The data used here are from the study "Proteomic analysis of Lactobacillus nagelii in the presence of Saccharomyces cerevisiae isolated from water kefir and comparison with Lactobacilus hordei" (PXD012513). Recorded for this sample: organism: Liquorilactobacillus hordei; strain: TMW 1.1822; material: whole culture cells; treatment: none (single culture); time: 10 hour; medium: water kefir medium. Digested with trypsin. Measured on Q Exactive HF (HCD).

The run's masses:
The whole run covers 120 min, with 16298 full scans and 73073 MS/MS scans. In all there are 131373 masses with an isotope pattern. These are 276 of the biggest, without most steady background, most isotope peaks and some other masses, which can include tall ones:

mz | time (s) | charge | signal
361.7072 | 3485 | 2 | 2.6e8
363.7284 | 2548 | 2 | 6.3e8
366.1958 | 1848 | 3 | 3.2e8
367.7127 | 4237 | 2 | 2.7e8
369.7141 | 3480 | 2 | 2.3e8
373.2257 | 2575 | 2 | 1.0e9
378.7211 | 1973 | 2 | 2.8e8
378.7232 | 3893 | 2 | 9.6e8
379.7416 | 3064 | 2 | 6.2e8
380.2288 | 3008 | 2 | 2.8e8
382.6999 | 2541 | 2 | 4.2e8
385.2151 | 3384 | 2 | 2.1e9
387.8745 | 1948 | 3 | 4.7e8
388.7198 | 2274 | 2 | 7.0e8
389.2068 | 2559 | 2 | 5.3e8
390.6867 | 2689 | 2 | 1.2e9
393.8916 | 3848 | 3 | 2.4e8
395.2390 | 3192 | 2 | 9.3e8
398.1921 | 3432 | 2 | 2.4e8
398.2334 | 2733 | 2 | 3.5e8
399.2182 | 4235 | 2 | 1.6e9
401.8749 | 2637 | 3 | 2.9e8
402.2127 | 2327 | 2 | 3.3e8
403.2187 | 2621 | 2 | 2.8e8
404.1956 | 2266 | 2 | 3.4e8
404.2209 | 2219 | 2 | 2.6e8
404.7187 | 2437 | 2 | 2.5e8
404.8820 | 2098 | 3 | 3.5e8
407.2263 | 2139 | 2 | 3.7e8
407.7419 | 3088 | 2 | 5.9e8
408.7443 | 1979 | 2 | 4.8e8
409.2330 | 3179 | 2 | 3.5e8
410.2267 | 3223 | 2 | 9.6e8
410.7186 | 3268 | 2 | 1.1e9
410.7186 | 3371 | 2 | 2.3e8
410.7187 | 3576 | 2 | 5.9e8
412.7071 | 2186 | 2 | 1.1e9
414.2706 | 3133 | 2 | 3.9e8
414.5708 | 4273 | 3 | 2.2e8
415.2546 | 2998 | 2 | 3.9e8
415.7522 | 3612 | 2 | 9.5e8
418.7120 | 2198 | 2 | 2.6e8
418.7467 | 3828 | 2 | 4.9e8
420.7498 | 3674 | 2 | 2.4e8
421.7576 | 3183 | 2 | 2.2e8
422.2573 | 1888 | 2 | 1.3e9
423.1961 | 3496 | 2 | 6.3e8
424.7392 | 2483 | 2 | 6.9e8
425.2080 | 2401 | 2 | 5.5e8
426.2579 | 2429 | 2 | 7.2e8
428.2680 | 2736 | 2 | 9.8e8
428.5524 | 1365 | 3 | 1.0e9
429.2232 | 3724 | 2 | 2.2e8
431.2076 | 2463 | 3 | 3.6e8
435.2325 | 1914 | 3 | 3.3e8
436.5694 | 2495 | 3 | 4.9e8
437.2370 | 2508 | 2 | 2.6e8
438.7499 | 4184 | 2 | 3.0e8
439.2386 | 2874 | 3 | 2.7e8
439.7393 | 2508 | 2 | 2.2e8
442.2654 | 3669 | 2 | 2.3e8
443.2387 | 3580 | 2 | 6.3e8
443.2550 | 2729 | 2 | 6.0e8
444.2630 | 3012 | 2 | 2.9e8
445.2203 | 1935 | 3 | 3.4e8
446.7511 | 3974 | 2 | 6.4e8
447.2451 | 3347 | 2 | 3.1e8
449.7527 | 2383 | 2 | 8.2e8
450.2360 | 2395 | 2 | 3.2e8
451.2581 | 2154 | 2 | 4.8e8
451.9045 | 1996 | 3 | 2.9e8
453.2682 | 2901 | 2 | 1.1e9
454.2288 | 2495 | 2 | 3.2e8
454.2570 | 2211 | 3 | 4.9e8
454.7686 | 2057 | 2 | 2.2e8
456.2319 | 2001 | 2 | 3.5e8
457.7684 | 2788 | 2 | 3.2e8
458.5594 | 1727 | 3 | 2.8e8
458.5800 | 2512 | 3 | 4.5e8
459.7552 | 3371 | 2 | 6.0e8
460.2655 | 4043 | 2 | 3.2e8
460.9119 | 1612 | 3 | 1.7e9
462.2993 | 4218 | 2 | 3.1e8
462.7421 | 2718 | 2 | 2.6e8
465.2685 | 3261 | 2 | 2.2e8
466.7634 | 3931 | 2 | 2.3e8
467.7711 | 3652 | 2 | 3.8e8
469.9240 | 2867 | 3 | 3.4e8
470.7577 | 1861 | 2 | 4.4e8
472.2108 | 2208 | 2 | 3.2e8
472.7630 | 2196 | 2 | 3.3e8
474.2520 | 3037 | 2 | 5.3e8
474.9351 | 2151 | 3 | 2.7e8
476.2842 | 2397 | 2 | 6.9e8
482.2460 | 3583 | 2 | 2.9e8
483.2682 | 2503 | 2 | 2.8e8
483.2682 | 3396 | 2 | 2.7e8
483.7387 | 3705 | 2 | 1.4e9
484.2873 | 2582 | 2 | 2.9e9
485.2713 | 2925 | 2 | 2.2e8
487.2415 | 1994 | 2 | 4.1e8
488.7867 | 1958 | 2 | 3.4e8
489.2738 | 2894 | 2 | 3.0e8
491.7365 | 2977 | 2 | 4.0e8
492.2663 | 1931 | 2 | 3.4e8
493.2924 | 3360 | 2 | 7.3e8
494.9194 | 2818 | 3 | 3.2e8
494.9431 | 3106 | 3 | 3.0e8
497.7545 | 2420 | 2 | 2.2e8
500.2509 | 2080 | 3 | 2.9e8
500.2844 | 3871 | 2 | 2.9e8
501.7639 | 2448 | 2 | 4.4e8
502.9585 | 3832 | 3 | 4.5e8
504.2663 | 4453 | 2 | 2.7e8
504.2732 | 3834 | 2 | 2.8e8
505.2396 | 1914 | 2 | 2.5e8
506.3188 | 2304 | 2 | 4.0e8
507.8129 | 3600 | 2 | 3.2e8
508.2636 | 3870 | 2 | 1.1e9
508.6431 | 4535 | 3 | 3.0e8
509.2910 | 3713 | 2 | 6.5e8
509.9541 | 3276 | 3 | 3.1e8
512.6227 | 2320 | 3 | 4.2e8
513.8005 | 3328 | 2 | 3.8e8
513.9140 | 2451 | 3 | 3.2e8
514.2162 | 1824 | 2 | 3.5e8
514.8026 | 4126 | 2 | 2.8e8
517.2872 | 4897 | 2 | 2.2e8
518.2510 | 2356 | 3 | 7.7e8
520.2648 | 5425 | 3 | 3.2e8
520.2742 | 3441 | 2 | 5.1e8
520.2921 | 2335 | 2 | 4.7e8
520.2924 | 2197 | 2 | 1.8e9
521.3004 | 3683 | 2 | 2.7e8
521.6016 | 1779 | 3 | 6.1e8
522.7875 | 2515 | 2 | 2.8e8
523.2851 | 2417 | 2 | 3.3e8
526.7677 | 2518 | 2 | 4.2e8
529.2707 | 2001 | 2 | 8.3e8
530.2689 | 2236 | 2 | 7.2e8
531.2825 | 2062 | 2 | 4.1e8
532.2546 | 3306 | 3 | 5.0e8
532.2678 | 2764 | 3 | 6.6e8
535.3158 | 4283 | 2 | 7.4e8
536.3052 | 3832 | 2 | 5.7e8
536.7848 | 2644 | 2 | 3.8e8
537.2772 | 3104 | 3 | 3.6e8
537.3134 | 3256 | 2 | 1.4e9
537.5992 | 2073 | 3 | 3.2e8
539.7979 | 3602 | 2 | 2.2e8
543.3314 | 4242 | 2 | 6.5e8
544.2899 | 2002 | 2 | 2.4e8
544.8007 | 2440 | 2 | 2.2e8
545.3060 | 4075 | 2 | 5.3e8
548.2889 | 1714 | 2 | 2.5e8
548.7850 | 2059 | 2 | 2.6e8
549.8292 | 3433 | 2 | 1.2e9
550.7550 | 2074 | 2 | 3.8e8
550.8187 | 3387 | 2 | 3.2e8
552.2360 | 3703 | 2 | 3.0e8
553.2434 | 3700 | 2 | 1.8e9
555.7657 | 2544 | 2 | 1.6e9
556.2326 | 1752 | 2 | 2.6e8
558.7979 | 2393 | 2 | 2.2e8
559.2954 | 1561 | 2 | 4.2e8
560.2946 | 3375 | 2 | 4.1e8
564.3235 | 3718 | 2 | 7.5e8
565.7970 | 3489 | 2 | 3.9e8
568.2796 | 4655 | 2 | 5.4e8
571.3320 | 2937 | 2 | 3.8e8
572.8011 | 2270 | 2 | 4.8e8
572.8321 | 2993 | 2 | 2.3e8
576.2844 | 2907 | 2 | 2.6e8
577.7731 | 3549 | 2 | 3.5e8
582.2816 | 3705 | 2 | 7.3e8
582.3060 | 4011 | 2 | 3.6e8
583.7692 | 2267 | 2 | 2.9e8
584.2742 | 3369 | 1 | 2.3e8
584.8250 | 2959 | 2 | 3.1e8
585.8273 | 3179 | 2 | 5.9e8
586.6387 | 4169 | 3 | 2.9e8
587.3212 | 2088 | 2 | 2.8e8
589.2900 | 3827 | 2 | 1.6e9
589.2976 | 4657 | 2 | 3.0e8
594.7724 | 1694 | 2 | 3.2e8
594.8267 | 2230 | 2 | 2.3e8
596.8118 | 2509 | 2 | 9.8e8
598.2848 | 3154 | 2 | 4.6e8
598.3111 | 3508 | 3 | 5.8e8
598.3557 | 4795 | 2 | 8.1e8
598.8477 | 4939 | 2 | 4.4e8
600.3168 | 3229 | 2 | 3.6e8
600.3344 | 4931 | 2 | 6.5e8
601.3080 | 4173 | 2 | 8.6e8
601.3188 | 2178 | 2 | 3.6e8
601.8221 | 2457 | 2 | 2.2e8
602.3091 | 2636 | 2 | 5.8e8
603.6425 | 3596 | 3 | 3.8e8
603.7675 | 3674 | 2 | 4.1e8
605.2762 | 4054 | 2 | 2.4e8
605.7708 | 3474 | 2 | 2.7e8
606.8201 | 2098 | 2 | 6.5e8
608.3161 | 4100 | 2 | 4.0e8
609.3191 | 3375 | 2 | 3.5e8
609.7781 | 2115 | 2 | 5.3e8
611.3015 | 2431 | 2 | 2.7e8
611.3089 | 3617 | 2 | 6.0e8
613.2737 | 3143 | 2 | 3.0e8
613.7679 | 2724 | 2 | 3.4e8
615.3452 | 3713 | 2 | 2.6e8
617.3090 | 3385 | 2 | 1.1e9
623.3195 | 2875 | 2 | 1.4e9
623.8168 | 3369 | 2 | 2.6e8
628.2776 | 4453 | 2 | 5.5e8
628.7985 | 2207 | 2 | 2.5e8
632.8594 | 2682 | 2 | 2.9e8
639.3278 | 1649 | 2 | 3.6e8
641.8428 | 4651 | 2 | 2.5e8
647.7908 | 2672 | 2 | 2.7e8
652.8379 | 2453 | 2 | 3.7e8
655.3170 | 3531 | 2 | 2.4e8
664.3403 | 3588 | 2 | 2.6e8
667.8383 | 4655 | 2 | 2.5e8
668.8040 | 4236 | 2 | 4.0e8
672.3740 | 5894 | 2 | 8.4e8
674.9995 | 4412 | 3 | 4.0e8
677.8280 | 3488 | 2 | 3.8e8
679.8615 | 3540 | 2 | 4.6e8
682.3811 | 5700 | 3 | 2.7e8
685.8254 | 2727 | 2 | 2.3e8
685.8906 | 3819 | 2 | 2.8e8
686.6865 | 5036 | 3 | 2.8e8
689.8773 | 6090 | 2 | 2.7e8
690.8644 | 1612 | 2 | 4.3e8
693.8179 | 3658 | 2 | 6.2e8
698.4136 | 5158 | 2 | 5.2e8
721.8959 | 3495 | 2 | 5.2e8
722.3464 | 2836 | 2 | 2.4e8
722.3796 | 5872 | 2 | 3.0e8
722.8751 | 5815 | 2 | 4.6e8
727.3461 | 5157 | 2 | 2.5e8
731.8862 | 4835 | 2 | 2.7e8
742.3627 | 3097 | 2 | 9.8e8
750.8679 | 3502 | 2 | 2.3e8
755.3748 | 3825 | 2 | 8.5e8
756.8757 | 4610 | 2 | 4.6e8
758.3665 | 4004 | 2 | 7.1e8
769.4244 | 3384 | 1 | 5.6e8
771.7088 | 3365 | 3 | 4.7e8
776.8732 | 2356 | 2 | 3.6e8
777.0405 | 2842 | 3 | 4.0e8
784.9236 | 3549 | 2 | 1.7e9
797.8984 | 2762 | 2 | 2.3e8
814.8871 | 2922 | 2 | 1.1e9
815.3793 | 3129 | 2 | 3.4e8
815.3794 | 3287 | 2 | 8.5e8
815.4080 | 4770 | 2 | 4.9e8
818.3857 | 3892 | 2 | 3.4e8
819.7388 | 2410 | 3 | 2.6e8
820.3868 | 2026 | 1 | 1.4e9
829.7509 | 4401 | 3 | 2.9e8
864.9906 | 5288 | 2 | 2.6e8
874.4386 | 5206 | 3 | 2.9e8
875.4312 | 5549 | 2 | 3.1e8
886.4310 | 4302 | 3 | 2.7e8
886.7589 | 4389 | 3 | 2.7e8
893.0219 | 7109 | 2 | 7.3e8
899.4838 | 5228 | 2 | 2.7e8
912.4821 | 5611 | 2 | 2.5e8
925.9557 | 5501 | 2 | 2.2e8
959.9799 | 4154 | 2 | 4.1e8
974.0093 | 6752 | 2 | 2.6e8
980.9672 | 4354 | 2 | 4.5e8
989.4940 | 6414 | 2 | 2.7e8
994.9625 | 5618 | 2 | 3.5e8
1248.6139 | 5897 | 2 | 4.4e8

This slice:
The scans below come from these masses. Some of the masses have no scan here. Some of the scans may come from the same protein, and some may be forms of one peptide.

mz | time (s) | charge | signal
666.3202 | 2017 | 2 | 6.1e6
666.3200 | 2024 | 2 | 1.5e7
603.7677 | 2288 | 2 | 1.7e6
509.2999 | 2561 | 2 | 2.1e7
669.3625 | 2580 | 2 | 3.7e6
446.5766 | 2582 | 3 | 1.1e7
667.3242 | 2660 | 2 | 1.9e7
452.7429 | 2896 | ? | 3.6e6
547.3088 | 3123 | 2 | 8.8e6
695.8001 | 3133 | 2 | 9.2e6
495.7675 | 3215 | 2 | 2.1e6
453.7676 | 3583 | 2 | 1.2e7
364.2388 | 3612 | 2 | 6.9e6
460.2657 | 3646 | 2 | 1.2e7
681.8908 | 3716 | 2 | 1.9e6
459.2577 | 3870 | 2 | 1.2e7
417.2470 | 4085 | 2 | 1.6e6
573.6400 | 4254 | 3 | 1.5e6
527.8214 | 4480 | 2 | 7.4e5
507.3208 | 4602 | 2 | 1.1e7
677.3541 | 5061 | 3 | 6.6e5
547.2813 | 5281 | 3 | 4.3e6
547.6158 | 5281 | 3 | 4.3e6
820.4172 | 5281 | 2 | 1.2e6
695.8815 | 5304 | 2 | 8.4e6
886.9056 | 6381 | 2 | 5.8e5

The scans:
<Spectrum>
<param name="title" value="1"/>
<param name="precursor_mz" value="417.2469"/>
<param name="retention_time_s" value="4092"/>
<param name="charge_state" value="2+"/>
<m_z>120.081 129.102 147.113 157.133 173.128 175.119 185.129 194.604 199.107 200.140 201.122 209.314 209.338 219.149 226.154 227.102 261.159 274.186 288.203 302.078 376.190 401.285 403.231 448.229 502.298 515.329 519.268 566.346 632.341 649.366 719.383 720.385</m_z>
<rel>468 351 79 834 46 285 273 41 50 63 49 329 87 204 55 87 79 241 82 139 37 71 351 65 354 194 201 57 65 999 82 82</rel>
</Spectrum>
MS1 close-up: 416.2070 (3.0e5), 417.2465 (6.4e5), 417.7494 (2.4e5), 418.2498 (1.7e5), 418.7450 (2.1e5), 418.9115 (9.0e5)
Ranking: {"ALFVEVR": "very high, 99%"}
Protein: Large ribosomal subunit protein bL33 (rpmG, A0A3S6QNB0, Liquorilactobacillus hordei)
Fragment annotation: 175.119 y1 +R, 274.186 y2 +V, 403.231 y3 +E, 502.298 y4 +V, 649.366 y5 +F, 185.129 b2 +AL, 632.341 y5-17, 157.133 a2, 261.159 internal LF, 376.190 internal FVE, 120.081 F immonium

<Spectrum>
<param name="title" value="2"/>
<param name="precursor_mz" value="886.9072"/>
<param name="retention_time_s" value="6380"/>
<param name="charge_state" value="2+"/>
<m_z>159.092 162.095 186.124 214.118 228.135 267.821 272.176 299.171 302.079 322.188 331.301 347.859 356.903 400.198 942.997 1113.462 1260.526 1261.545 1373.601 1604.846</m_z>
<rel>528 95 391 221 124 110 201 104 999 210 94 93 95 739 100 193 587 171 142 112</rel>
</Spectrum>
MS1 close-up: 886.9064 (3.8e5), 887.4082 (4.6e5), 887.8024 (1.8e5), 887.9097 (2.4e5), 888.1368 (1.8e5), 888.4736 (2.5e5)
Ranking: {"NVWIFGTDMNGTDFR": "high, 90%"}
Protein: 23S rRNA (Guanosine(2251)-2'-O)-methyltransferase RlmB (BSQ49_02785, A0A3S6QN15, Liquorilactobacillus hordei)
Fragment annotation: 322.188 y2 +FR, 1113.462 y10, 1260.526 y11 +F, 1373.601 y12 +I, 214.118 b2 +NV, 400.198 b3 +W, 186.124 a2, 159.092 W immonium

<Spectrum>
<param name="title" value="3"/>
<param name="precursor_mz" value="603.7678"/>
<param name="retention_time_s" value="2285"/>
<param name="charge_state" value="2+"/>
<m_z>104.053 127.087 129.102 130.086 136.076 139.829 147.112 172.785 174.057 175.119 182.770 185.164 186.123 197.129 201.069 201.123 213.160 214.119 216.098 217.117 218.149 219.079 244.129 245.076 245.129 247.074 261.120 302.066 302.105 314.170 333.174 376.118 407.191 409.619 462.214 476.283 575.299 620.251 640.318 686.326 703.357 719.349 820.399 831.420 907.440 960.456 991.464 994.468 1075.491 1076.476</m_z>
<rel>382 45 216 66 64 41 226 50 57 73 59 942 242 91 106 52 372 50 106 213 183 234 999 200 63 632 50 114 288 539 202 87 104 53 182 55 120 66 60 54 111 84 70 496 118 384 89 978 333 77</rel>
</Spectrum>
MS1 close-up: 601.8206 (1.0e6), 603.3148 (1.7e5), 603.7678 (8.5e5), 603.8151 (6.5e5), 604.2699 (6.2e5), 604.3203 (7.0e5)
Ranking: {"MDEGAQIEDAK": "very high, 99%"}
Protein: Histidine phosphatase family protein (BSQ49_07110, A0A3Q8CDI3, Liquorilactobacillus hordei)
Fragment annotation: 147.112 y1 +K, 218.149 y2 +A, 333.174 y3 +D, 462.214 y4 +E, 575.299 y5 +I, 703.357 y6 +Q, 831.420 y8 +GA, 960.456 y9 +E, 1075.491 y10 +D, 247.074 b2 +MD, 376.118 b3 +E, 129.102 y1-18, 130.086 y1-17, 201.123 y2-17, 686.326 y6-17, 219.079 a2, 104.053 M immonium

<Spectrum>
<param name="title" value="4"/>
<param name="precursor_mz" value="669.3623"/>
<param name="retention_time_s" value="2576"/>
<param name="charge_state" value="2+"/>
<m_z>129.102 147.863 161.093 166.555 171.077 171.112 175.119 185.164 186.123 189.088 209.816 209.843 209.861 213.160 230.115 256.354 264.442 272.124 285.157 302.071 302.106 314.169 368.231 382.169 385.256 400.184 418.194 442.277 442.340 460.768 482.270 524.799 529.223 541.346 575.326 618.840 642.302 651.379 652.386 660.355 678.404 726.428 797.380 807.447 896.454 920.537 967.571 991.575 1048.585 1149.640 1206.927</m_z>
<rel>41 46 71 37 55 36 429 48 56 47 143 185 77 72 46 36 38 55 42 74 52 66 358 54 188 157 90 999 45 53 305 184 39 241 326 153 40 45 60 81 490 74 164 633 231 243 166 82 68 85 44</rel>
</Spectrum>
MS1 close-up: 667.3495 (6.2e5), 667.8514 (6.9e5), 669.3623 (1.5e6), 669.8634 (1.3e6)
Ranking: {"TSTGAIEHVPVAR": "very high, 99%"}
Protein: 23S rRNA (Guanosine(2251)-2'-O)-methyltransferase RlmB (BSQ49_02785, A0A3S6QN15, Liquorilactobacillus hordei)
Fragment annotation: 175.119 y1 +R, 442.277 y4 +PVA, 541.346 y5 +V, 678.404 y6 +H, 807.447 y7 +E, 920.537 y8 +I, 460.768 y8^2, 991.575 y9 +A, 1048.585 y10 +G, 524.799 y10^2, 1149.640 y11 +T, 575.326 y11^2, 618.840 y12^2 +S, 189.088 b2 +TS, 418.194 b5 +TGA, 797.380 b8 +IEH, 896.454 b9 +V, 171.077 b2-18, 272.124 b3-18, 400.184 b5-18, 642.302 b7-18, 161.093 a2, 660.355 precursor-18^2, 171.112 internal VA, 230.115 internal TGA, 314.169 internal AIE

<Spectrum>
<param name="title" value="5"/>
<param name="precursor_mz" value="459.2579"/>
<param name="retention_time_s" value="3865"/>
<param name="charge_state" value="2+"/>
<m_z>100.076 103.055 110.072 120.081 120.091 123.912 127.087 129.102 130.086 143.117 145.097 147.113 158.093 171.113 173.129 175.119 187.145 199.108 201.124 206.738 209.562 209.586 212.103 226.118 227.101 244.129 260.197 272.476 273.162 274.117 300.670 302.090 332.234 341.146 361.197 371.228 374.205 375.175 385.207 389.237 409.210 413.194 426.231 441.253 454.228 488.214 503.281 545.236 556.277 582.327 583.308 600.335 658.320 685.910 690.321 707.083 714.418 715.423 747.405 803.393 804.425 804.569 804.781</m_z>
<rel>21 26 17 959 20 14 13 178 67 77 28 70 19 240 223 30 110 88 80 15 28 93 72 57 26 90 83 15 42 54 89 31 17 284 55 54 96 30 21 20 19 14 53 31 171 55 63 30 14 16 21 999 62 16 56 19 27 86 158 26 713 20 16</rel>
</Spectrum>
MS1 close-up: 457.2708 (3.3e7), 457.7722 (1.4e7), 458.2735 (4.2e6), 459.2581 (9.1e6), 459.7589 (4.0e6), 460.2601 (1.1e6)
Ranking: {"IGFPNEIK": "very high, 99%"}
Protein: IpaB/EvcA family protein (BSQ49_02335, A0A3Q8CSA8, Liquorilactobacillus hordei)
Fragment annotation: 147.113 y1 +K, 260.197 y2 +I, 389.237 y3 +E, 503.281 y4 +N, 600.335 y5 +P, 300.670 y5^2, 747.405 y6 +F, 374.205 y6^2, 804.425 y7 +G, 171.113 b2 +IG, 658.320 b6, 129.102 y1-18, 130.086 y1-17, 371.228 y3-18, 582.327 y5-18, 583.308 y5-17, 143.117 a2, 212.103 internal PN, 341.146 internal PNE, 454.228 internal PNEI, 488.214 internal FPNE, 120.081 F immonium

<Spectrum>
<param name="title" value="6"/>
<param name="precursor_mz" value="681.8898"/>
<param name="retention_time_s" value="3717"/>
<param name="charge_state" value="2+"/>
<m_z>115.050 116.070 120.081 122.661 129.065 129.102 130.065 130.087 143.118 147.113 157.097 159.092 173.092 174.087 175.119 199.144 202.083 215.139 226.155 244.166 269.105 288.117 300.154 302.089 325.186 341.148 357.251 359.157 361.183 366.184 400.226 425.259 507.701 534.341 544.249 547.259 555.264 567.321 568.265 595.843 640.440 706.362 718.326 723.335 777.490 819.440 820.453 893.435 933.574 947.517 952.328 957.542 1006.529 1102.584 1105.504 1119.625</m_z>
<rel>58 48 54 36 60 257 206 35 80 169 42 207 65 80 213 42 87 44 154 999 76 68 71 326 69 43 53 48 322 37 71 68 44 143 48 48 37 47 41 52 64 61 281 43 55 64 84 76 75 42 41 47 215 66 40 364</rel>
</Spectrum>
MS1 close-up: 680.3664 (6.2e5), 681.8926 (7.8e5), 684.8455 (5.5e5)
Ranking: {"TADAAGVHGIIIPK": "very high, 99%"}
Protein: 23S rRNA (Guanosine(2251)-2'-O)-methyltransferase RlmB (BSQ49_02785, A0A3S6QN15, Liquorilactobacillus hordei)
Fragment annotation: 147.113 y1 +K, 244.166 y2 +P, 357.251 y3 +I, 640.440 y6 +GII, 777.490 y7 +H, 933.574 y9 +GV, 595.843 y12^2 +DAA, 173.092 b2 +TA, 288.117 b3 +D, 359.157 b4 +A, 723.335 b8, 893.435 b10 +GI, 1006.529 b11 +I, 1119.625 b12 +I, 129.102 y1-18, 130.087 y1-17, 226.155 y2-18, 341.148 b4-18, 568.265 b7-18

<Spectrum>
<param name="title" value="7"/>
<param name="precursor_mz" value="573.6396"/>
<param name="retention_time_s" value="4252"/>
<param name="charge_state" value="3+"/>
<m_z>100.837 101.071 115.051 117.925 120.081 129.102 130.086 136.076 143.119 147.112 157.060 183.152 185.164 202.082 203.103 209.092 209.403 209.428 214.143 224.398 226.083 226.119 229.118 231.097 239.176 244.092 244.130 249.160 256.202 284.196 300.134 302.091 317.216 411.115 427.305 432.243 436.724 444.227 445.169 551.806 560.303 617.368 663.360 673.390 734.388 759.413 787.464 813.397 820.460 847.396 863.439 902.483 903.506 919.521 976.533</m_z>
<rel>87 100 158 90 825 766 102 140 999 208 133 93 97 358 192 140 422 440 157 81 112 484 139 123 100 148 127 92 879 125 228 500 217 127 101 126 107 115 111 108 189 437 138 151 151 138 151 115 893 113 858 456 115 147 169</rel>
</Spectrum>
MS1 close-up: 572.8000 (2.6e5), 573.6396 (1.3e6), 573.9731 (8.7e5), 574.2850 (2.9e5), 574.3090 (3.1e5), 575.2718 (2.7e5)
Ranking: {"SNQDINKVFIQDGLK": "very high, 99%"}
Protein: 23S rRNA (Guanosine(2251)-2'-O)-methyltransferase RlmB (BSQ49_02785, A0A3S6QN15, Liquorilactobacillus hordei)
Fragment annotation: 147.112 y1 +K, 317.216 y3 +GL, 432.243 y4 +D, 560.303 y5 +Q, 673.390 y6 +I, 820.460 y7 +F, 919.521 y8 +V, 759.413 y13^2, 202.082 b2 +SN, 445.169 b4 +QD, 129.102 y1-18, 130.086 y1-17, 902.483 y8-17, 101.071 Q immonium, 120.081 F immonium

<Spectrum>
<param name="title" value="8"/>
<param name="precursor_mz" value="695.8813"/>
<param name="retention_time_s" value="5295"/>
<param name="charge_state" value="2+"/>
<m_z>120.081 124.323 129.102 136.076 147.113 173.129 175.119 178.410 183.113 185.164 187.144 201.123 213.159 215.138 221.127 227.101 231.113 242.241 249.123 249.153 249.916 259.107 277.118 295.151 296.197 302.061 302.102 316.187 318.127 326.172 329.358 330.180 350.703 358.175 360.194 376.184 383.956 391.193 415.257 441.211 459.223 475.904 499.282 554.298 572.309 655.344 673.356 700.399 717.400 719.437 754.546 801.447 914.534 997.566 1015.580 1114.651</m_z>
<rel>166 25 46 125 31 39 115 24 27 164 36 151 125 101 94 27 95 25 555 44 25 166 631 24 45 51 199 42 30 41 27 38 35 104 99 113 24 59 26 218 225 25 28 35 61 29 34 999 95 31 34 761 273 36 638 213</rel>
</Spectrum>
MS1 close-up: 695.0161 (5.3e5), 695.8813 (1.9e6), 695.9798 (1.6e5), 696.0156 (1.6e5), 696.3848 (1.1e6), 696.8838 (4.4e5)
Ranking: {"EFVTLTPVISER": "very high, 99%"}
Protein: IpaB/EvcA family protein (BSQ49_02335, A0A3Q8CSA8, Liquorilactobacillus hordei)
Fragment annotation: 175.119 y1 +R, 391.193 y3 +SE, 700.399 y6 +PVI, 350.703 y6^2, 801.447 y7 +T, 914.534 y8 +L, 1015.580 y9 +T, 1114.651 y10 +V, 277.118 b2 +EF, 376.184 b3 +V, 997.566 y9-18, 499.282 y9-18^2, 259.107 b2-18, 358.175 b3-18, 459.223 b4-18, 572.309 b5-18, 673.356 b6-18, 249.123 a2, 173.129 internal VT-28, 183.113 internal VT-18, 185.164 internal VI-28, 187.144 internal TL-28, 201.123 internal VT, 213.159 internal VI, 215.138 internal TL, 316.187 internal TLT, 415.257 internal VTLT, 120.081 F immonium

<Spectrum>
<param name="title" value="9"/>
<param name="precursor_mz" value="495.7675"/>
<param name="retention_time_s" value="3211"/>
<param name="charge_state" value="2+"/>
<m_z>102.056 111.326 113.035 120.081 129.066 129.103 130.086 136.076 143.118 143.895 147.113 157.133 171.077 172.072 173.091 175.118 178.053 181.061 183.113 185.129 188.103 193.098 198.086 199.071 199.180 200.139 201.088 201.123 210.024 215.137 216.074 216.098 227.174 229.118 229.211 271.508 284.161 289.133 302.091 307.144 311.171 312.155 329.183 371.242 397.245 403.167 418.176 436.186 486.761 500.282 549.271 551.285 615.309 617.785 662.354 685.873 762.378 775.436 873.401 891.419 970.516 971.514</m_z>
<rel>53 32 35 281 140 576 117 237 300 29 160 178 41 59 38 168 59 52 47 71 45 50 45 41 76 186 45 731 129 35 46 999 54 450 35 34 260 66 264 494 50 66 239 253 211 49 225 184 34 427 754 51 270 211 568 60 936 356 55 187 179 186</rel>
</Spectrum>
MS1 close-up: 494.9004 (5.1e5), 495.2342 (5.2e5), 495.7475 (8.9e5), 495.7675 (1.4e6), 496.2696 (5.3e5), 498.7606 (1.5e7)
Ranking: {"TNIILEC(+57.02)K": "very high, 99%"}
Protein: Large ribosomal subunit protein bL33 (rpmG, A0A3S6QNB0, Liquorilactobacillus hordei)
Fragment annotation: 147.113 y1 +K, 307.144 y2 +C(+57.02), 436.186 y3 +E, 549.271 y4 +L, 662.354 y5 +I, 775.436 y6 +I, 216.098 b2 +TN, 329.183 b3 +I, 129.103 y1-18, 130.086 y1-17, 289.133 y2-18, 418.176 y3-18, 198.086 b2-18, 199.071 b2-17, 311.171 b3-18, 312.155 b3-17, 188.103 a2, 486.761 precursor-18^2, 403.167 internal LEC(+57.02), 102.056 E immonium
Likely co-fragmented peptide: VEFDEPVR, 2+, precursor 495.75. Ions: 175.118 y1, 229.118 b2, 371.242 y3, 500.282 y4, 615.309 y5, 762.378 y6, 891.419 y7

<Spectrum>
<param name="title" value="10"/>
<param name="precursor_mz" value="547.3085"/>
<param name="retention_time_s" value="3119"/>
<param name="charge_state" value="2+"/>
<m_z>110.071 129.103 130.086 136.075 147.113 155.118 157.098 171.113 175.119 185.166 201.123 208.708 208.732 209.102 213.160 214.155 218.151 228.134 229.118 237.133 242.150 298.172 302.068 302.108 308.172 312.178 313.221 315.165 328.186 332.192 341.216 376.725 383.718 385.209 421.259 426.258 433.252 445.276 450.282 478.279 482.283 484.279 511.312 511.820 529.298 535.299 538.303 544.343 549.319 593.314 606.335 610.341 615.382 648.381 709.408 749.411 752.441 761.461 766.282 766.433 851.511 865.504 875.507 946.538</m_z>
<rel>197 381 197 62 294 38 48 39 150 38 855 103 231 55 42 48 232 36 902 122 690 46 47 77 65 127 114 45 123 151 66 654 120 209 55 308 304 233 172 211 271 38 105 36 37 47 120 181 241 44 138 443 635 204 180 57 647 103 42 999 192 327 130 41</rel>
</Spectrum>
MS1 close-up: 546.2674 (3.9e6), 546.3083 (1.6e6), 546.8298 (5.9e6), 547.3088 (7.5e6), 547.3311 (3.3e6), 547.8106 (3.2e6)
Ranking: {"DLVGVQGIHR": "very high, 99%"}
Protein: IpaB/EvcA family protein (BSQ49_02335, A0A3Q8CSA8, Liquorilactobacillus hordei)
Fragment annotation: 175.119 y1 +R, 312.178 y2 +H, 482.283 y4 +GI, 610.341 y5 +Q, 709.408 y6 +V, 766.433 y7 +G, 383.718 y7^2, 865.504 y8 +V, 433.252 y8^2, 229.118 b2 +DL, 328.186 b3 +V, 385.209 b4 +G, 484.279 b5 +V, 593.314 y5-17, 749.411 y7-17, 201.123 a2, 538.303 precursor-18^2, 129.103 internal VG-28, 157.098 internal VG, 171.113 internal GI, 185.166 internal LV-28, 213.160 internal LV, 228.134 internal VQ, 308.172 internal GIH, 110.071 H immonium
Likely co-fragmented peptide: AGIVHAVLNAK, 2+, precursor 546.83. Ions: 147.113 y1, 218.151 y2, 242.150 b3, 332.192 y3, 341.216 b4, 445.276 y4, 478.279 b5, 544.343 y5, 615.382 y6, 648.381 b7, 752.441 y7, 761.461 b8, 851.511 y8, 875.507 b9

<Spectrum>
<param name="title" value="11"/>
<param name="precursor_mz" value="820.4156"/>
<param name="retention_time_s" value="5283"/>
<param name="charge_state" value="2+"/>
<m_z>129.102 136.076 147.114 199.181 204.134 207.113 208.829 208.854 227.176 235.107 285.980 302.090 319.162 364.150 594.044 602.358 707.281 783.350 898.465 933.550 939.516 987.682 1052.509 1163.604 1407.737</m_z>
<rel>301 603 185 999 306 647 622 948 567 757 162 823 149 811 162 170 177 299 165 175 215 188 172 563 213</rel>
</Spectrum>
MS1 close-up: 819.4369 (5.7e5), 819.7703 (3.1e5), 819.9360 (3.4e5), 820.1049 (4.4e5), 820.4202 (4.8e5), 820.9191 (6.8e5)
Ranking: {"YAEIDDLFAAAANKK": "high, 85%"}
Protein: 23S rRNA (Guanosine(2251)-2'-O)-methyltransferase RlmB (BSQ49_02785, A0A3S6QN15, Liquorilactobacillus hordei)
Fragment annotation: 147.114 y1 +K, 602.358 y6, 933.550 y9 +LFA, 1163.604 y11 +DD, 235.107 b2 +YA, 364.150 b3 +E, 707.281 b6 +IDD, 129.102 y1-18, 207.113 a2, 136.076 Y immonium

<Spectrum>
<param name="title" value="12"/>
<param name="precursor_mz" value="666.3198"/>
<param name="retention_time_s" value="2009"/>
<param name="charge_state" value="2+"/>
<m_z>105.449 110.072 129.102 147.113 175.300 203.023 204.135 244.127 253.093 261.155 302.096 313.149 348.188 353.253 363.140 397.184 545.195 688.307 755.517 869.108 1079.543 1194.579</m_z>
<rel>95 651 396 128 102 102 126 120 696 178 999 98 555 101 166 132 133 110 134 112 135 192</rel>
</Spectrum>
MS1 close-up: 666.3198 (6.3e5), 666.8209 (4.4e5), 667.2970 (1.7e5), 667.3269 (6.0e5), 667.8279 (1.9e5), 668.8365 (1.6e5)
Ranking: {"HDQAQQYLSGGK": "very high, 99%"}
Protein: IpaB/EvcA family protein (BSQ49_02335, A0A3Q8CSA8, Liquorilactobacillus hordei)
Fragment annotation: 147.113 y1 +K, 204.135 y2 +G, 261.155 y3 +G, 348.188 y4 +S, 1079.543 y10, 1194.579 y11 +D, 253.093 b2 +HD, 129.102 y1-18, 244.127 y3-17, 363.140 b3-18, 110.072 H immonium

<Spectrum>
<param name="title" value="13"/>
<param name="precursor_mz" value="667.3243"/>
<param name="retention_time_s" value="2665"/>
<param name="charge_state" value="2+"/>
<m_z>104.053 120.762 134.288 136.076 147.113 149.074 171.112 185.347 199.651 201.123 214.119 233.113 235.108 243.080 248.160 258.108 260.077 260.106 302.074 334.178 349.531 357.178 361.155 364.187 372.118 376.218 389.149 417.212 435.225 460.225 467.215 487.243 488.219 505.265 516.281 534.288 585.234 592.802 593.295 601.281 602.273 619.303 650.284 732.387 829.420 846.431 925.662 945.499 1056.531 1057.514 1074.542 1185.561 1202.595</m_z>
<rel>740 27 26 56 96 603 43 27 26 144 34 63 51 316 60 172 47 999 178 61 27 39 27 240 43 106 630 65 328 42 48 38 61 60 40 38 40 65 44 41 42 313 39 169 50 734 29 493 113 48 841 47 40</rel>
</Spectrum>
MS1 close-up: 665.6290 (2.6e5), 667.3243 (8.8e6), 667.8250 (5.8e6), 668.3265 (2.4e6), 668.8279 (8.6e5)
Ranking: {"MQEVNLNEQTK": "very high, 99%"}
Protein: IpaB/EvcA family protein (BSQ49_02335, A0A3Q8CSA8, Liquorilactobacillus hordei)
Fragment annotation: 147.113 y1 +K, 248.160 y2 +T, 376.218 y3 +Q, 505.265 y4 +E, 619.303 y5 +N, 732.387 y6 +L, 846.431 y7 +N, 945.499 y8 +V, 1074.542 y9 +E, 1202.595 y10 +Q, 260.106 b2 +MQ, 389.149 b3 +E, 488.219 b4 +V, 602.273 y5-17, 1056.531 y9-18, 1057.514 y9-17, 592.802 y10-18^2, 593.295 y10-17^2, 243.080 b2-17, 372.118 b3-17, 585.234 b5-17, 361.155 a3, 460.225 a4, 214.119 internal VN, 258.108 internal QE, 357.178 internal QEV, 104.053 M immonium

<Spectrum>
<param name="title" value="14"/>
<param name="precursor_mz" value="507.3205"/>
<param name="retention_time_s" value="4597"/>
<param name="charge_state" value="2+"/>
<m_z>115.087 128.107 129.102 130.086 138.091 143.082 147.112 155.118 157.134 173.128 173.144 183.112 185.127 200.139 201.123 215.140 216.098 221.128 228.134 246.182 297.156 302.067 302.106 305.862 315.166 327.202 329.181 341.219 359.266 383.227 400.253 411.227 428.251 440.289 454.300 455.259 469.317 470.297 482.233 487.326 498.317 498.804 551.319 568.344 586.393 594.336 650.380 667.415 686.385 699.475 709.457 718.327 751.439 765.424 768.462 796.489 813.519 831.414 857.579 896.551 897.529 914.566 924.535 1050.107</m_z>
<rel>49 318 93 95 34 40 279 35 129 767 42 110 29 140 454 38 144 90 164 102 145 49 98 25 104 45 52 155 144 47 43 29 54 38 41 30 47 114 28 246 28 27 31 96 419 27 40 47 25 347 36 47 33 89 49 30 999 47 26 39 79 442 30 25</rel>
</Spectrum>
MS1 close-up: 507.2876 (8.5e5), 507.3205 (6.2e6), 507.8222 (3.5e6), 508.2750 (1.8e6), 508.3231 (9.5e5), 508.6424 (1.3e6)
Ranking: {"VTNLVQLVK": "very high, 99%"}
Protein: 23S rRNA (Guanosine(2251)-2'-O)-methyltransferase RlmB (BSQ49_02785, A0A3S6QN15, Liquorilactobacillus hordei)
Fragment annotation: 147.112 y1 +K, 246.182 y2 +V, 359.266 y3 +L, 487.326 y4 +Q, 586.393 y5 +V, 699.475 y6 +L, 813.519 y7 +N, 914.566 y8 +T, 201.123 b2 +VT, 315.166 b3 +N, 428.251 b4 +L, 768.462 b7 +VQL, 129.102 y1-18, 130.086 y1-17, 469.317 y4-18, 470.297 y4-17, 796.489 y7-17, 896.551 y8-18, 183.112 b2-18, 297.156 b3-18, 411.227 b4-17, 751.439 b7-17, 173.128 a2, 400.253 a4, 498.317 precursor-18^2, 498.804 precursor-17^2, 200.139 internal NL-28, 216.098 internal TN, 228.134 internal NL, 327.202 internal NLV, 329.181 internal TNL, 341.219 internal LVQ, 440.289 internal VQLV, 454.300 internal LVQL, 455.259 internal NLVQ

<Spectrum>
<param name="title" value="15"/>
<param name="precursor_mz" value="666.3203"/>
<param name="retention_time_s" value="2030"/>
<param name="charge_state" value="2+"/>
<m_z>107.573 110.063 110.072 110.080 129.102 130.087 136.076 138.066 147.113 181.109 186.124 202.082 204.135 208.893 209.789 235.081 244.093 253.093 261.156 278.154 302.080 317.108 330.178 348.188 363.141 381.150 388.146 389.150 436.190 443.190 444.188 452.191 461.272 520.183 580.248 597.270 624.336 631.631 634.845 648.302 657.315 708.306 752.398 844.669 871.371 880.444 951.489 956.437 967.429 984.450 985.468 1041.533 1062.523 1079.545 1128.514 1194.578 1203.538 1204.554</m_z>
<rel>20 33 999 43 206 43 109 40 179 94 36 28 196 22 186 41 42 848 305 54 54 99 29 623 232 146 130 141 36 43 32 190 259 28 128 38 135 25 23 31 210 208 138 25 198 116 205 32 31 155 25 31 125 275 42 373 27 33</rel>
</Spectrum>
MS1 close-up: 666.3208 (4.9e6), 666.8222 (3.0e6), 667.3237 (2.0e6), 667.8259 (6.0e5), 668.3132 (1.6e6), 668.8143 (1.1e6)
The same precursor as scan 12 and at about the same time. Recurring here: scan 12's b2, y1, y2, y3, y4, y10 and y11.
Ranking: {"HDQAQQYLSGGK": "very high, 99%"}
Protein: IpaB/EvcA family protein (BSQ49_02335, A0A3Q8CSA8, Liquorilactobacillus hordei)
Fragment annotation: 147.113 y1 +K, 204.135 y2 +G, 261.156 y3 +G, 348.188 y4 +S, 461.272 y5 +L, 624.336 y6 +Y, 752.398 y7 +Q, 880.444 y8 +Q, 951.489 y9 +A, 1079.545 y10 +Q, 1194.578 y11 +D, 253.093 b2 +HD, 381.150 b3 +Q, 452.191 b4 +A, 580.248 b5 +Q, 708.306 b6 +Q, 871.371 b7 +Y, 436.190 b7^2, 984.450 b8 +L, 1128.514 b10 +SG, 129.102 y1-18, 130.087 y1-17, 186.124 y2-18, 330.178 y4-18, 1062.523 y10-17, 235.081 b2-18, 363.141 b3-18, 967.429 b8-17, 657.315 precursor-18^2, 202.082 internal SGG, 244.093 internal DQ, 443.190 internal DQAQ, 110.072 H immonium, 136.076 Y immonium

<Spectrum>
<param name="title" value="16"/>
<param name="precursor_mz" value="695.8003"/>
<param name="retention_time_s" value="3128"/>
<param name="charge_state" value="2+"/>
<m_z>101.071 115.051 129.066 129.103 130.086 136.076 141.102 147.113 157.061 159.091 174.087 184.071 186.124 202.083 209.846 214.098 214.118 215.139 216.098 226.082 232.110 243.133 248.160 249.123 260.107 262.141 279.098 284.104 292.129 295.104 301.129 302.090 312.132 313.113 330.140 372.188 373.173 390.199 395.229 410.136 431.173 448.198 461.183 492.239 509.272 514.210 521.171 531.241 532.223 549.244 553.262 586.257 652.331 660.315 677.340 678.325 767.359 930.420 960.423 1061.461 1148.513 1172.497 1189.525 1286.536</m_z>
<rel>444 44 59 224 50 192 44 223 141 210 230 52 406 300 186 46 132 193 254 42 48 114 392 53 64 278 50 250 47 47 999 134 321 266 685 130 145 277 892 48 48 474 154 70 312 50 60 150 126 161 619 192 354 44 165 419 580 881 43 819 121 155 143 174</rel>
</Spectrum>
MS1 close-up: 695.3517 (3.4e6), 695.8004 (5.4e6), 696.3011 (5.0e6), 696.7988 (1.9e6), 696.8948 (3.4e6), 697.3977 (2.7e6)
Ranking: {"NSQMYDVYQDK": "very high, 99%"}
Protein: IpaB/EvcA family protein (BSQ49_02335, A0A3Q8CSA8, Liquorilactobacillus hordei)
Fragment annotation: 147.113 y1 +K, 262.141 y2 +D, 390.199 y3 +Q, 553.262 y4 +Y, 652.331 y5 +V, 767.359 y6 +D, 930.420 y7 +Y, 1061.461 y8 +M, 531.241 y8^2, 1189.525 y9 +Q, 202.083 b2 +NS, 330.140 b3 +Q, 461.183 b4 +M, 129.103 y1-18, 130.086 y1-17, 372.188 y3-18, 373.173 y3-17, 1172.497 y9-17, 586.257 y9-18^2, 184.071 b2-18, 312.132 b3-18, 313.113 b3-17, 174.087 a2, 216.098 internal SQ, 232.110 internal QM-28, 260.107 internal QM, 279.098 internal YD, 292.129 internal YQ, 410.136 internal MYD, 101.071 Q immonium, 136.076 Y immonium

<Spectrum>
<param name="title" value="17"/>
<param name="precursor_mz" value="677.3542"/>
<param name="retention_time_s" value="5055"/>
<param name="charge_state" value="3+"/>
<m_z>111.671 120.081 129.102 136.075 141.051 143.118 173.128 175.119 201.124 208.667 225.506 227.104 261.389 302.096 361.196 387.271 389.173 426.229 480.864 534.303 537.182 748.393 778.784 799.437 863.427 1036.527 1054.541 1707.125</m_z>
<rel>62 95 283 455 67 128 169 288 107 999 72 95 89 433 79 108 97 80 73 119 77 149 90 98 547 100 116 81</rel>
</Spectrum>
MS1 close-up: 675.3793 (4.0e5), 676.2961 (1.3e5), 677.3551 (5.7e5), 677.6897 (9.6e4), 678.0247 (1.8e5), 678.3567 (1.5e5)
Ranking: {"ETLKPEPTTGIDDVM(+15.99)VLR": "high, 90%"}
Protein: IpaB/EvcA family protein (BSQ49_02335, A0A3Q8CSA8, Liquorilactobacillus hordei)
Fragment annotation: 175.119 y1 +R, 387.271 y3 +VL, 534.303 y4 +M(+15.99), 863.427 y7 +DDV, 1054.541 b10, 1036.527 b10-18

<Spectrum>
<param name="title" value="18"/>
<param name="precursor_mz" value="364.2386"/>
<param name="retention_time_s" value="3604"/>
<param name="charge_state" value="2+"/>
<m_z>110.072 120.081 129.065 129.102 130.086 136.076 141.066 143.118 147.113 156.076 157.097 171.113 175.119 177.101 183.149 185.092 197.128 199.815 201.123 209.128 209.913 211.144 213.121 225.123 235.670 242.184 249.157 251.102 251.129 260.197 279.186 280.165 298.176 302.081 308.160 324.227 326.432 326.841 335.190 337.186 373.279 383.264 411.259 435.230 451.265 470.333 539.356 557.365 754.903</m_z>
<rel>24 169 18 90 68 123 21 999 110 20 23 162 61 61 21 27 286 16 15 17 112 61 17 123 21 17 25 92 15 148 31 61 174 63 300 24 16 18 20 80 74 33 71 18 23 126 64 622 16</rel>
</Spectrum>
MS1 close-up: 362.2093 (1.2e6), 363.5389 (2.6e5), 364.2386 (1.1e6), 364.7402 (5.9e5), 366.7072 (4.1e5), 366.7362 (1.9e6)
Ranking: {"GISPLLK": "high, 90%"}
Protein: 23S rRNA (Guanosine(2251)-2'-O)-methyltransferase RlmB (BSQ49_02785, A0A3S6QN15, Liquorilactobacillus hordei)
Fragment annotation: 147.113 y1 +K, 260.197 y2 +L, 373.279 y3 +L, 470.333 y4 +P, 235.670 y4^2, 557.365 y5 +S, 279.186 y5^2, 171.113 b2 +GI, 129.102 y1-18, 130.086 y1-17, 242.184 y2-18, 539.356 y5-18, 337.186 b4-18, 143.118 a2, 157.097 internal SP-28, 183.149 internal PL-28, 185.092 internal SP, 201.123 internal IS, 211.144 internal PL, 280.165 internal ISP-18, 298.176 internal ISP, 324.227 internal PLL, 411.259 internal ISPL

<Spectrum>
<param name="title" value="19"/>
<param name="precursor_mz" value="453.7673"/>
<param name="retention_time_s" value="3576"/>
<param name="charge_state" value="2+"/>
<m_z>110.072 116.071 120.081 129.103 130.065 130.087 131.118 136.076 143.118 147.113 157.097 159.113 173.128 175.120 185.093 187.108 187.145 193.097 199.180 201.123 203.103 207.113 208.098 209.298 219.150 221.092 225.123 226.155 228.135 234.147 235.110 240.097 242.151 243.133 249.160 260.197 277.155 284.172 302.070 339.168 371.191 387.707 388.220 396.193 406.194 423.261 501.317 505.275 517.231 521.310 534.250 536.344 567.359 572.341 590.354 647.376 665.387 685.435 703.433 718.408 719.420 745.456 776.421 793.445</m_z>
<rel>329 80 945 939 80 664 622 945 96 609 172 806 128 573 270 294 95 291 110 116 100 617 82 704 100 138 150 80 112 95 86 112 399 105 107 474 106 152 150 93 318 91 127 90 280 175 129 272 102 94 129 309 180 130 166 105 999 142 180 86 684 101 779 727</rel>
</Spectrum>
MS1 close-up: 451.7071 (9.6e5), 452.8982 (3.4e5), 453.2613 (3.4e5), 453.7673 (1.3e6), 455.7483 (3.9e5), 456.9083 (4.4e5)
Ranking: {"IQELYLK": "very high, 99%"}
Protein: IpaB/EvcA family protein (BSQ49_02335, A0A3Q8CSA8, Liquorilactobacillus hordei)
Fragment annotation: 147.113 y1 +K, 260.197 y2 +L, 423.261 y3 +Y, 536.344 y4 +L, 665.387 y5 +E, 793.445 y6 +Q, 242.151 b2 +IQ, 371.191 b3 +E, 129.103 y1-18, 130.087 y1-17, 647.376 y5-18, 776.421 y6-17, 388.220 y6-18^2, 225.123 b2-17, 406.194 internal ELY, 136.076 Y immonium

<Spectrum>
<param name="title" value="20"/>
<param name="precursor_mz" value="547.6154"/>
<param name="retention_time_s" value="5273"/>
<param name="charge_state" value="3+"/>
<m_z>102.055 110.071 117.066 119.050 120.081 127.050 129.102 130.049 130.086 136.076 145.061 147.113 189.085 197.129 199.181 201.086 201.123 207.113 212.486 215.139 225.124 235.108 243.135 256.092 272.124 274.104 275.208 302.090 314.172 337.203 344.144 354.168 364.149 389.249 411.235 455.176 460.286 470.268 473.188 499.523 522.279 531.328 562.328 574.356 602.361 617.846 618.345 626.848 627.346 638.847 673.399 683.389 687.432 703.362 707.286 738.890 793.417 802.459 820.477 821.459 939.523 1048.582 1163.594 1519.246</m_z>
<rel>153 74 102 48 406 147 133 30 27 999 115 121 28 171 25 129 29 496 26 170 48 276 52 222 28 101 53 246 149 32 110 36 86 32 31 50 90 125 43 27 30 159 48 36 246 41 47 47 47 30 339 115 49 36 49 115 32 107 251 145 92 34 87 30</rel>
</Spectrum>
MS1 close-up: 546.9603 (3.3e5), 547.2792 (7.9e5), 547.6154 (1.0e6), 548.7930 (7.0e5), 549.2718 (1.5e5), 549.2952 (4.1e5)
Ranking: {"YAEIDDLFAAAANKK as its M+1 isotope": "very high, 99%"}
Protein: 23S rRNA (Guanosine(2251)-2'-O)-methyltransferase RlmB (BSQ49_02785, A0A3S6QN15, Liquorilactobacillus hordei)
Fragment annotation: 147.113 y1 +K, 275.208 y2 +K, 389.249 y3 +N, 460.286 y4 +A, 531.328 y5 +A, 602.361 y6 +A, 673.399 y7 +A, 337.203 y7^2, 820.477 y8 +F, 1048.582 y10 +DL, 1163.594 y11 +D, 638.847 y12^2 +I, 703.362 y13^2 +E, 738.890 y14^2 +A, 235.108 b2 +YA, 364.149 b3 +E, 707.286 b6 +IDD, 129.102 y1-18, 130.086 y1-17, 207.113 a2, 201.086 internal AE, 215.139 internal EI-28, 225.124 internal EI-18, 243.135 internal EI, 314.172 internal AEI, 344.144 internal IDD, 473.188 internal EIDD, 102.055 E immonium, 120.081 F immonium, 136.076 Y immonium

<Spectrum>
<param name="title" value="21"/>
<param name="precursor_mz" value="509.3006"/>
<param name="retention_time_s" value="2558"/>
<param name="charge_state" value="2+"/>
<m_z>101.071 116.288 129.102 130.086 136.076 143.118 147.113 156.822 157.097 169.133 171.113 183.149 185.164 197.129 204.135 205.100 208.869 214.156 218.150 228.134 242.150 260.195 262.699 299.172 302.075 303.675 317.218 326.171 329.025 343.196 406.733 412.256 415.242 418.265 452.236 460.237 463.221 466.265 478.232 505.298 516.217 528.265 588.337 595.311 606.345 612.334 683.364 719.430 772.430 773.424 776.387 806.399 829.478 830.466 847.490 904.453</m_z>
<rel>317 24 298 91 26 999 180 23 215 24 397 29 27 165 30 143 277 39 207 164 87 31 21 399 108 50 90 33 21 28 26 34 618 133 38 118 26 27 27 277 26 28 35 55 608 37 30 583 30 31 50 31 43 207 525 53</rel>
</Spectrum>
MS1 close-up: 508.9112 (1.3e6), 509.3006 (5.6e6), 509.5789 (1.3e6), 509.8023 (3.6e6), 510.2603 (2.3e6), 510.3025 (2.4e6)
Ranking: {"AVQLTSTVAK": "very high, 99%"}
Protein: 23S rRNA (Guanosine(2251)-2'-O)-methyltransferase RlmB (BSQ49_02785, A0A3S6QN15, Liquorilactobacillus hordei)
Fragment annotation: 147.113 y1 +K, 218.150 y2 +A, 317.218 y3 +V, 418.265 y4 +T, 505.298 y5 +S, 606.345 y6 +T, 303.675 y6^2, 719.430 y7 +L, 847.490 y8 +Q, 171.113 b2 +AV, 299.172 b3 +Q, 412.256 b4 +L, 129.102 y1-18, 130.086 y1-17, 588.337 y6-18, 829.478 y8-18, 830.466 y8-17, 415.242 y8-18^2, 143.118 a2, 214.156 internal QL-28, 228.134 internal VQ, 242.150 internal QL, 343.196 internal QLT, 101.071 Q immonium

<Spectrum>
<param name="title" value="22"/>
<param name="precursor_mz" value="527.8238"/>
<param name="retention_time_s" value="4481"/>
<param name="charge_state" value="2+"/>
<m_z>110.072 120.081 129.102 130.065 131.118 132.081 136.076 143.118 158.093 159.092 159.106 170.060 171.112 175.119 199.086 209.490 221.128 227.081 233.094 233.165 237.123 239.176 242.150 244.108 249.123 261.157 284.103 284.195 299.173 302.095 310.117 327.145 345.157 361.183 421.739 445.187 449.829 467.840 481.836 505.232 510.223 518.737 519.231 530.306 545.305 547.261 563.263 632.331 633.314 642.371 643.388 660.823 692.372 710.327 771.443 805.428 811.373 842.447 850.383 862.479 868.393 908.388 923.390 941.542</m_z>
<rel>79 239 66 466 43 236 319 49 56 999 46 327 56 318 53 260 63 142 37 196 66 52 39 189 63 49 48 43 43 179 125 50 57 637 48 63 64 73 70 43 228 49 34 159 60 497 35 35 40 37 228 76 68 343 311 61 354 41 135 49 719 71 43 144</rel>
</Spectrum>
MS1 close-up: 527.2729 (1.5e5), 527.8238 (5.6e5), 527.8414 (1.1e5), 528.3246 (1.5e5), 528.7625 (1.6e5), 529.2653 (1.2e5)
Ranking: {"LGIQLQNIR": "high, 90%"}
Protein: Histidine phosphatase family protein (BSQ49_07110, A0A3Q8CDI3, Liquorilactobacillus hordei)
Fragment annotation: 175.119 y1 +R, 530.306 y4 +QNI, 643.388 y5 +L, 771.443 y6 +Q, 941.542 y8 +GI, 171.112 b2 +LG, 284.195 b3 +I, 158.093 y1-17, 143.118 a2

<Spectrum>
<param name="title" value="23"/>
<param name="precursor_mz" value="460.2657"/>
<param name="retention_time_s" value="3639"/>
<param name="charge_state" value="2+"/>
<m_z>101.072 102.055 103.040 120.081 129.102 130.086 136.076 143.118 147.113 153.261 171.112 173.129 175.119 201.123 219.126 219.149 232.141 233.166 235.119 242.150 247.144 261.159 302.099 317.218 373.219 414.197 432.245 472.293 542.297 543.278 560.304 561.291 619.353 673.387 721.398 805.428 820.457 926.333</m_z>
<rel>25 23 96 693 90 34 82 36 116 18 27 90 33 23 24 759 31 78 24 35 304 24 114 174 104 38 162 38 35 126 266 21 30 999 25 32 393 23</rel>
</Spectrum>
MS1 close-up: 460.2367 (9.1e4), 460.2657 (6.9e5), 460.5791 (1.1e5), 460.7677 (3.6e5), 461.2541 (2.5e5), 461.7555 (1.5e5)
Compared with scan 7, this peptide measures about 799.38 Da lighter. The peaks in common include scan 7's y1, y3, y4, y5, y6 and y7.
Ranking: {"VFIQDGLK": "very high, 99%"}
Protein: 23S rRNA (Guanosine(2251)-2'-O)-methyltransferase RlmB (BSQ49_02785, A0A3S6QN15, Liquorilactobacillus hordei)
Fragment annotation: 147.113 y1 +K, 317.218 y3 +GL, 432.245 y4 +D, 560.304 y5 +Q, 673.387 y6 +I, 820.457 y7 +F, 247.144 b2 +VF, 129.102 y1-18, 130.086 y1-17, 542.297 y5-18, 543.278 y5-17, 219.149 a2, 143.118 internal GL-28, 171.112 internal GL, 233.166 internal FI-28, 242.150 internal IQ, 261.159 internal FI, 414.197 internal IQDG, 101.072 Q immonium, 120.081 F immonium

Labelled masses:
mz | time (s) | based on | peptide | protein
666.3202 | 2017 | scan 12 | HDQAQQYLSGGK | IpaB/EvcA family protein (A0A3Q8CSA8)
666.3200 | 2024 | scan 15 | HDQAQQYLSGGK | IpaB/EvcA family protein (A0A3Q8CSA8)
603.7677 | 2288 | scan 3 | MDEGAQIEDAK | Histidine phosphatase family protein (A0A3Q8CDI3)
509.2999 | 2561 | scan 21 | AVQLTSTVAK | 23S rRNA (Guanosine(2251)-2'-O)-methyltransferase RlmB (A0A3S6QN15)
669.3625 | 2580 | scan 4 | TSTGAIEHVPVAR | 23S rRNA (Guanosine(2251)-2'-O)-methyltransferase RlmB (A0A3S6QN15)
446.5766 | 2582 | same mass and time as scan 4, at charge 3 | TSTGAIEHVPVAR | 23S rRNA (Guanosine(2251)-2'-O)-methyltransferase RlmB (A0A3S6QN15)
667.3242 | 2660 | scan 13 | MQEVNLNEQTK | IpaB/EvcA family protein (A0A3Q8CSA8)
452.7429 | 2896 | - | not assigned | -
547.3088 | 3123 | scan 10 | DLVGVQGIHR | IpaB/EvcA family protein (A0A3Q8CSA8)
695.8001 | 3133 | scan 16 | NSQMYDVYQDK | IpaB/EvcA family protein (A0A3Q8CSA8)
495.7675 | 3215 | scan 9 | TNIILEC(+57.02)K | rpmG
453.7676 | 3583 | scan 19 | IQELYLK | IpaB/EvcA family protein (A0A3Q8CSA8)
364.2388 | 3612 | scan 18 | GISPLLK | 23S rRNA (Guanosine(2251)-2'-O)-methyltransferase RlmB (A0A3S6QN15)
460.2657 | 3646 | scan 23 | VFIQDGLK | 23S rRNA (Guanosine(2251)-2'-O)-methyltransferase RlmB (A0A3S6QN15)
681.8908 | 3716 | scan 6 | TADAAGVHGIIIPK | 23S rRNA (Guanosine(2251)-2'-O)-methyltransferase RlmB (A0A3S6QN15)
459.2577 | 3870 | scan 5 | IGFPNEIK | IpaB/EvcA family protein (A0A3Q8CSA8)
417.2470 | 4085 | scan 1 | ALFVEVR | rpmG
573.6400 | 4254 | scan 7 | SNQDINKVFIQDGLK | 23S rRNA (Guanosine(2251)-2'-O)-methyltransferase RlmB (A0A3S6QN15)
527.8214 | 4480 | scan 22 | LGIQLQNIR | Histidine phosphatase family protein (A0A3Q8CDI3)
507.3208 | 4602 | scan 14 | VTNLVQLVK | 23S rRNA (Guanosine(2251)-2'-O)-methyltransferase RlmB (A0A3S6QN15)
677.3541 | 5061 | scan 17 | ETLKPEPTTGIDDVM(+15.99)VLR | IpaB/EvcA family protein (A0A3Q8CSA8)
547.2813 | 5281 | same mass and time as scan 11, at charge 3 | YAEIDDLFAAAANKK | 23S rRNA (Guanosine(2251)-2'-O)-methyltransferase RlmB (A0A3S6QN15)
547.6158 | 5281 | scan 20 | YAEIDDLFAAAANKK as its M+1 isotope | 23S rRNA (Guanosine(2251)-2'-O)-methyltransferase RlmB (A0A3S6QN15)
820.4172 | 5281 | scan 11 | YAEIDDLFAAAANKK | 23S rRNA (Guanosine(2251)-2'-O)-methyltransferase RlmB (A0A3S6QN15)
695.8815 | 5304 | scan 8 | EFVTLTPVISER | IpaB/EvcA family protein (A0A3Q8CSA8)
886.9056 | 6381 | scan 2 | NVWIFGTDMNGTDFR | 23S rRNA (Guanosine(2251)-2'-O)-methyltransferase RlmB (A0A3S6QN15)

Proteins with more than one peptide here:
- Scans 1 and 9: 2 peptides of Large ribosomal subunit protein bL33 (rpmG, A0A3S6QNB0, Liquorilactobacillus hordei). These scans cover residues 3-10 and 43-49 of its 50 residues.
- Scans 2, 4, 6, 7, 11, 14, 18, 20, 21 and 23: 9 peptides of 23S rRNA (Guanosine(2251)-2'-O)-methyltransferase RlmB (BSQ49_02785, A0A3S6QN15, Liquorilactobacillus hordei). These scans cover residues 23-37, 84-98, 121-134, 137-168, 174-188 and 206-212 of its 249 residues.
- Scans 3 and 22: 2 peptides of Histidine phosphatase family protein (BSQ49_07110, A0A3Q8CDI3, Liquorilactobacillus hordei). These scans cover residues 40-48 and 133-143 of its 219 residues.
- Scans 5, 8, 10, 12, 13, 15, 16, 17 and 19: 8 peptides of IpaB/EvcA family protein (BSQ49_02335, A0A3Q8CSA8, Liquorilactobacillus hordei). These scans cover residues 1-11, 19-26, 39-50, 127-133, 137-154, 198-207, 232-243 and 257-267 of its 317 residues.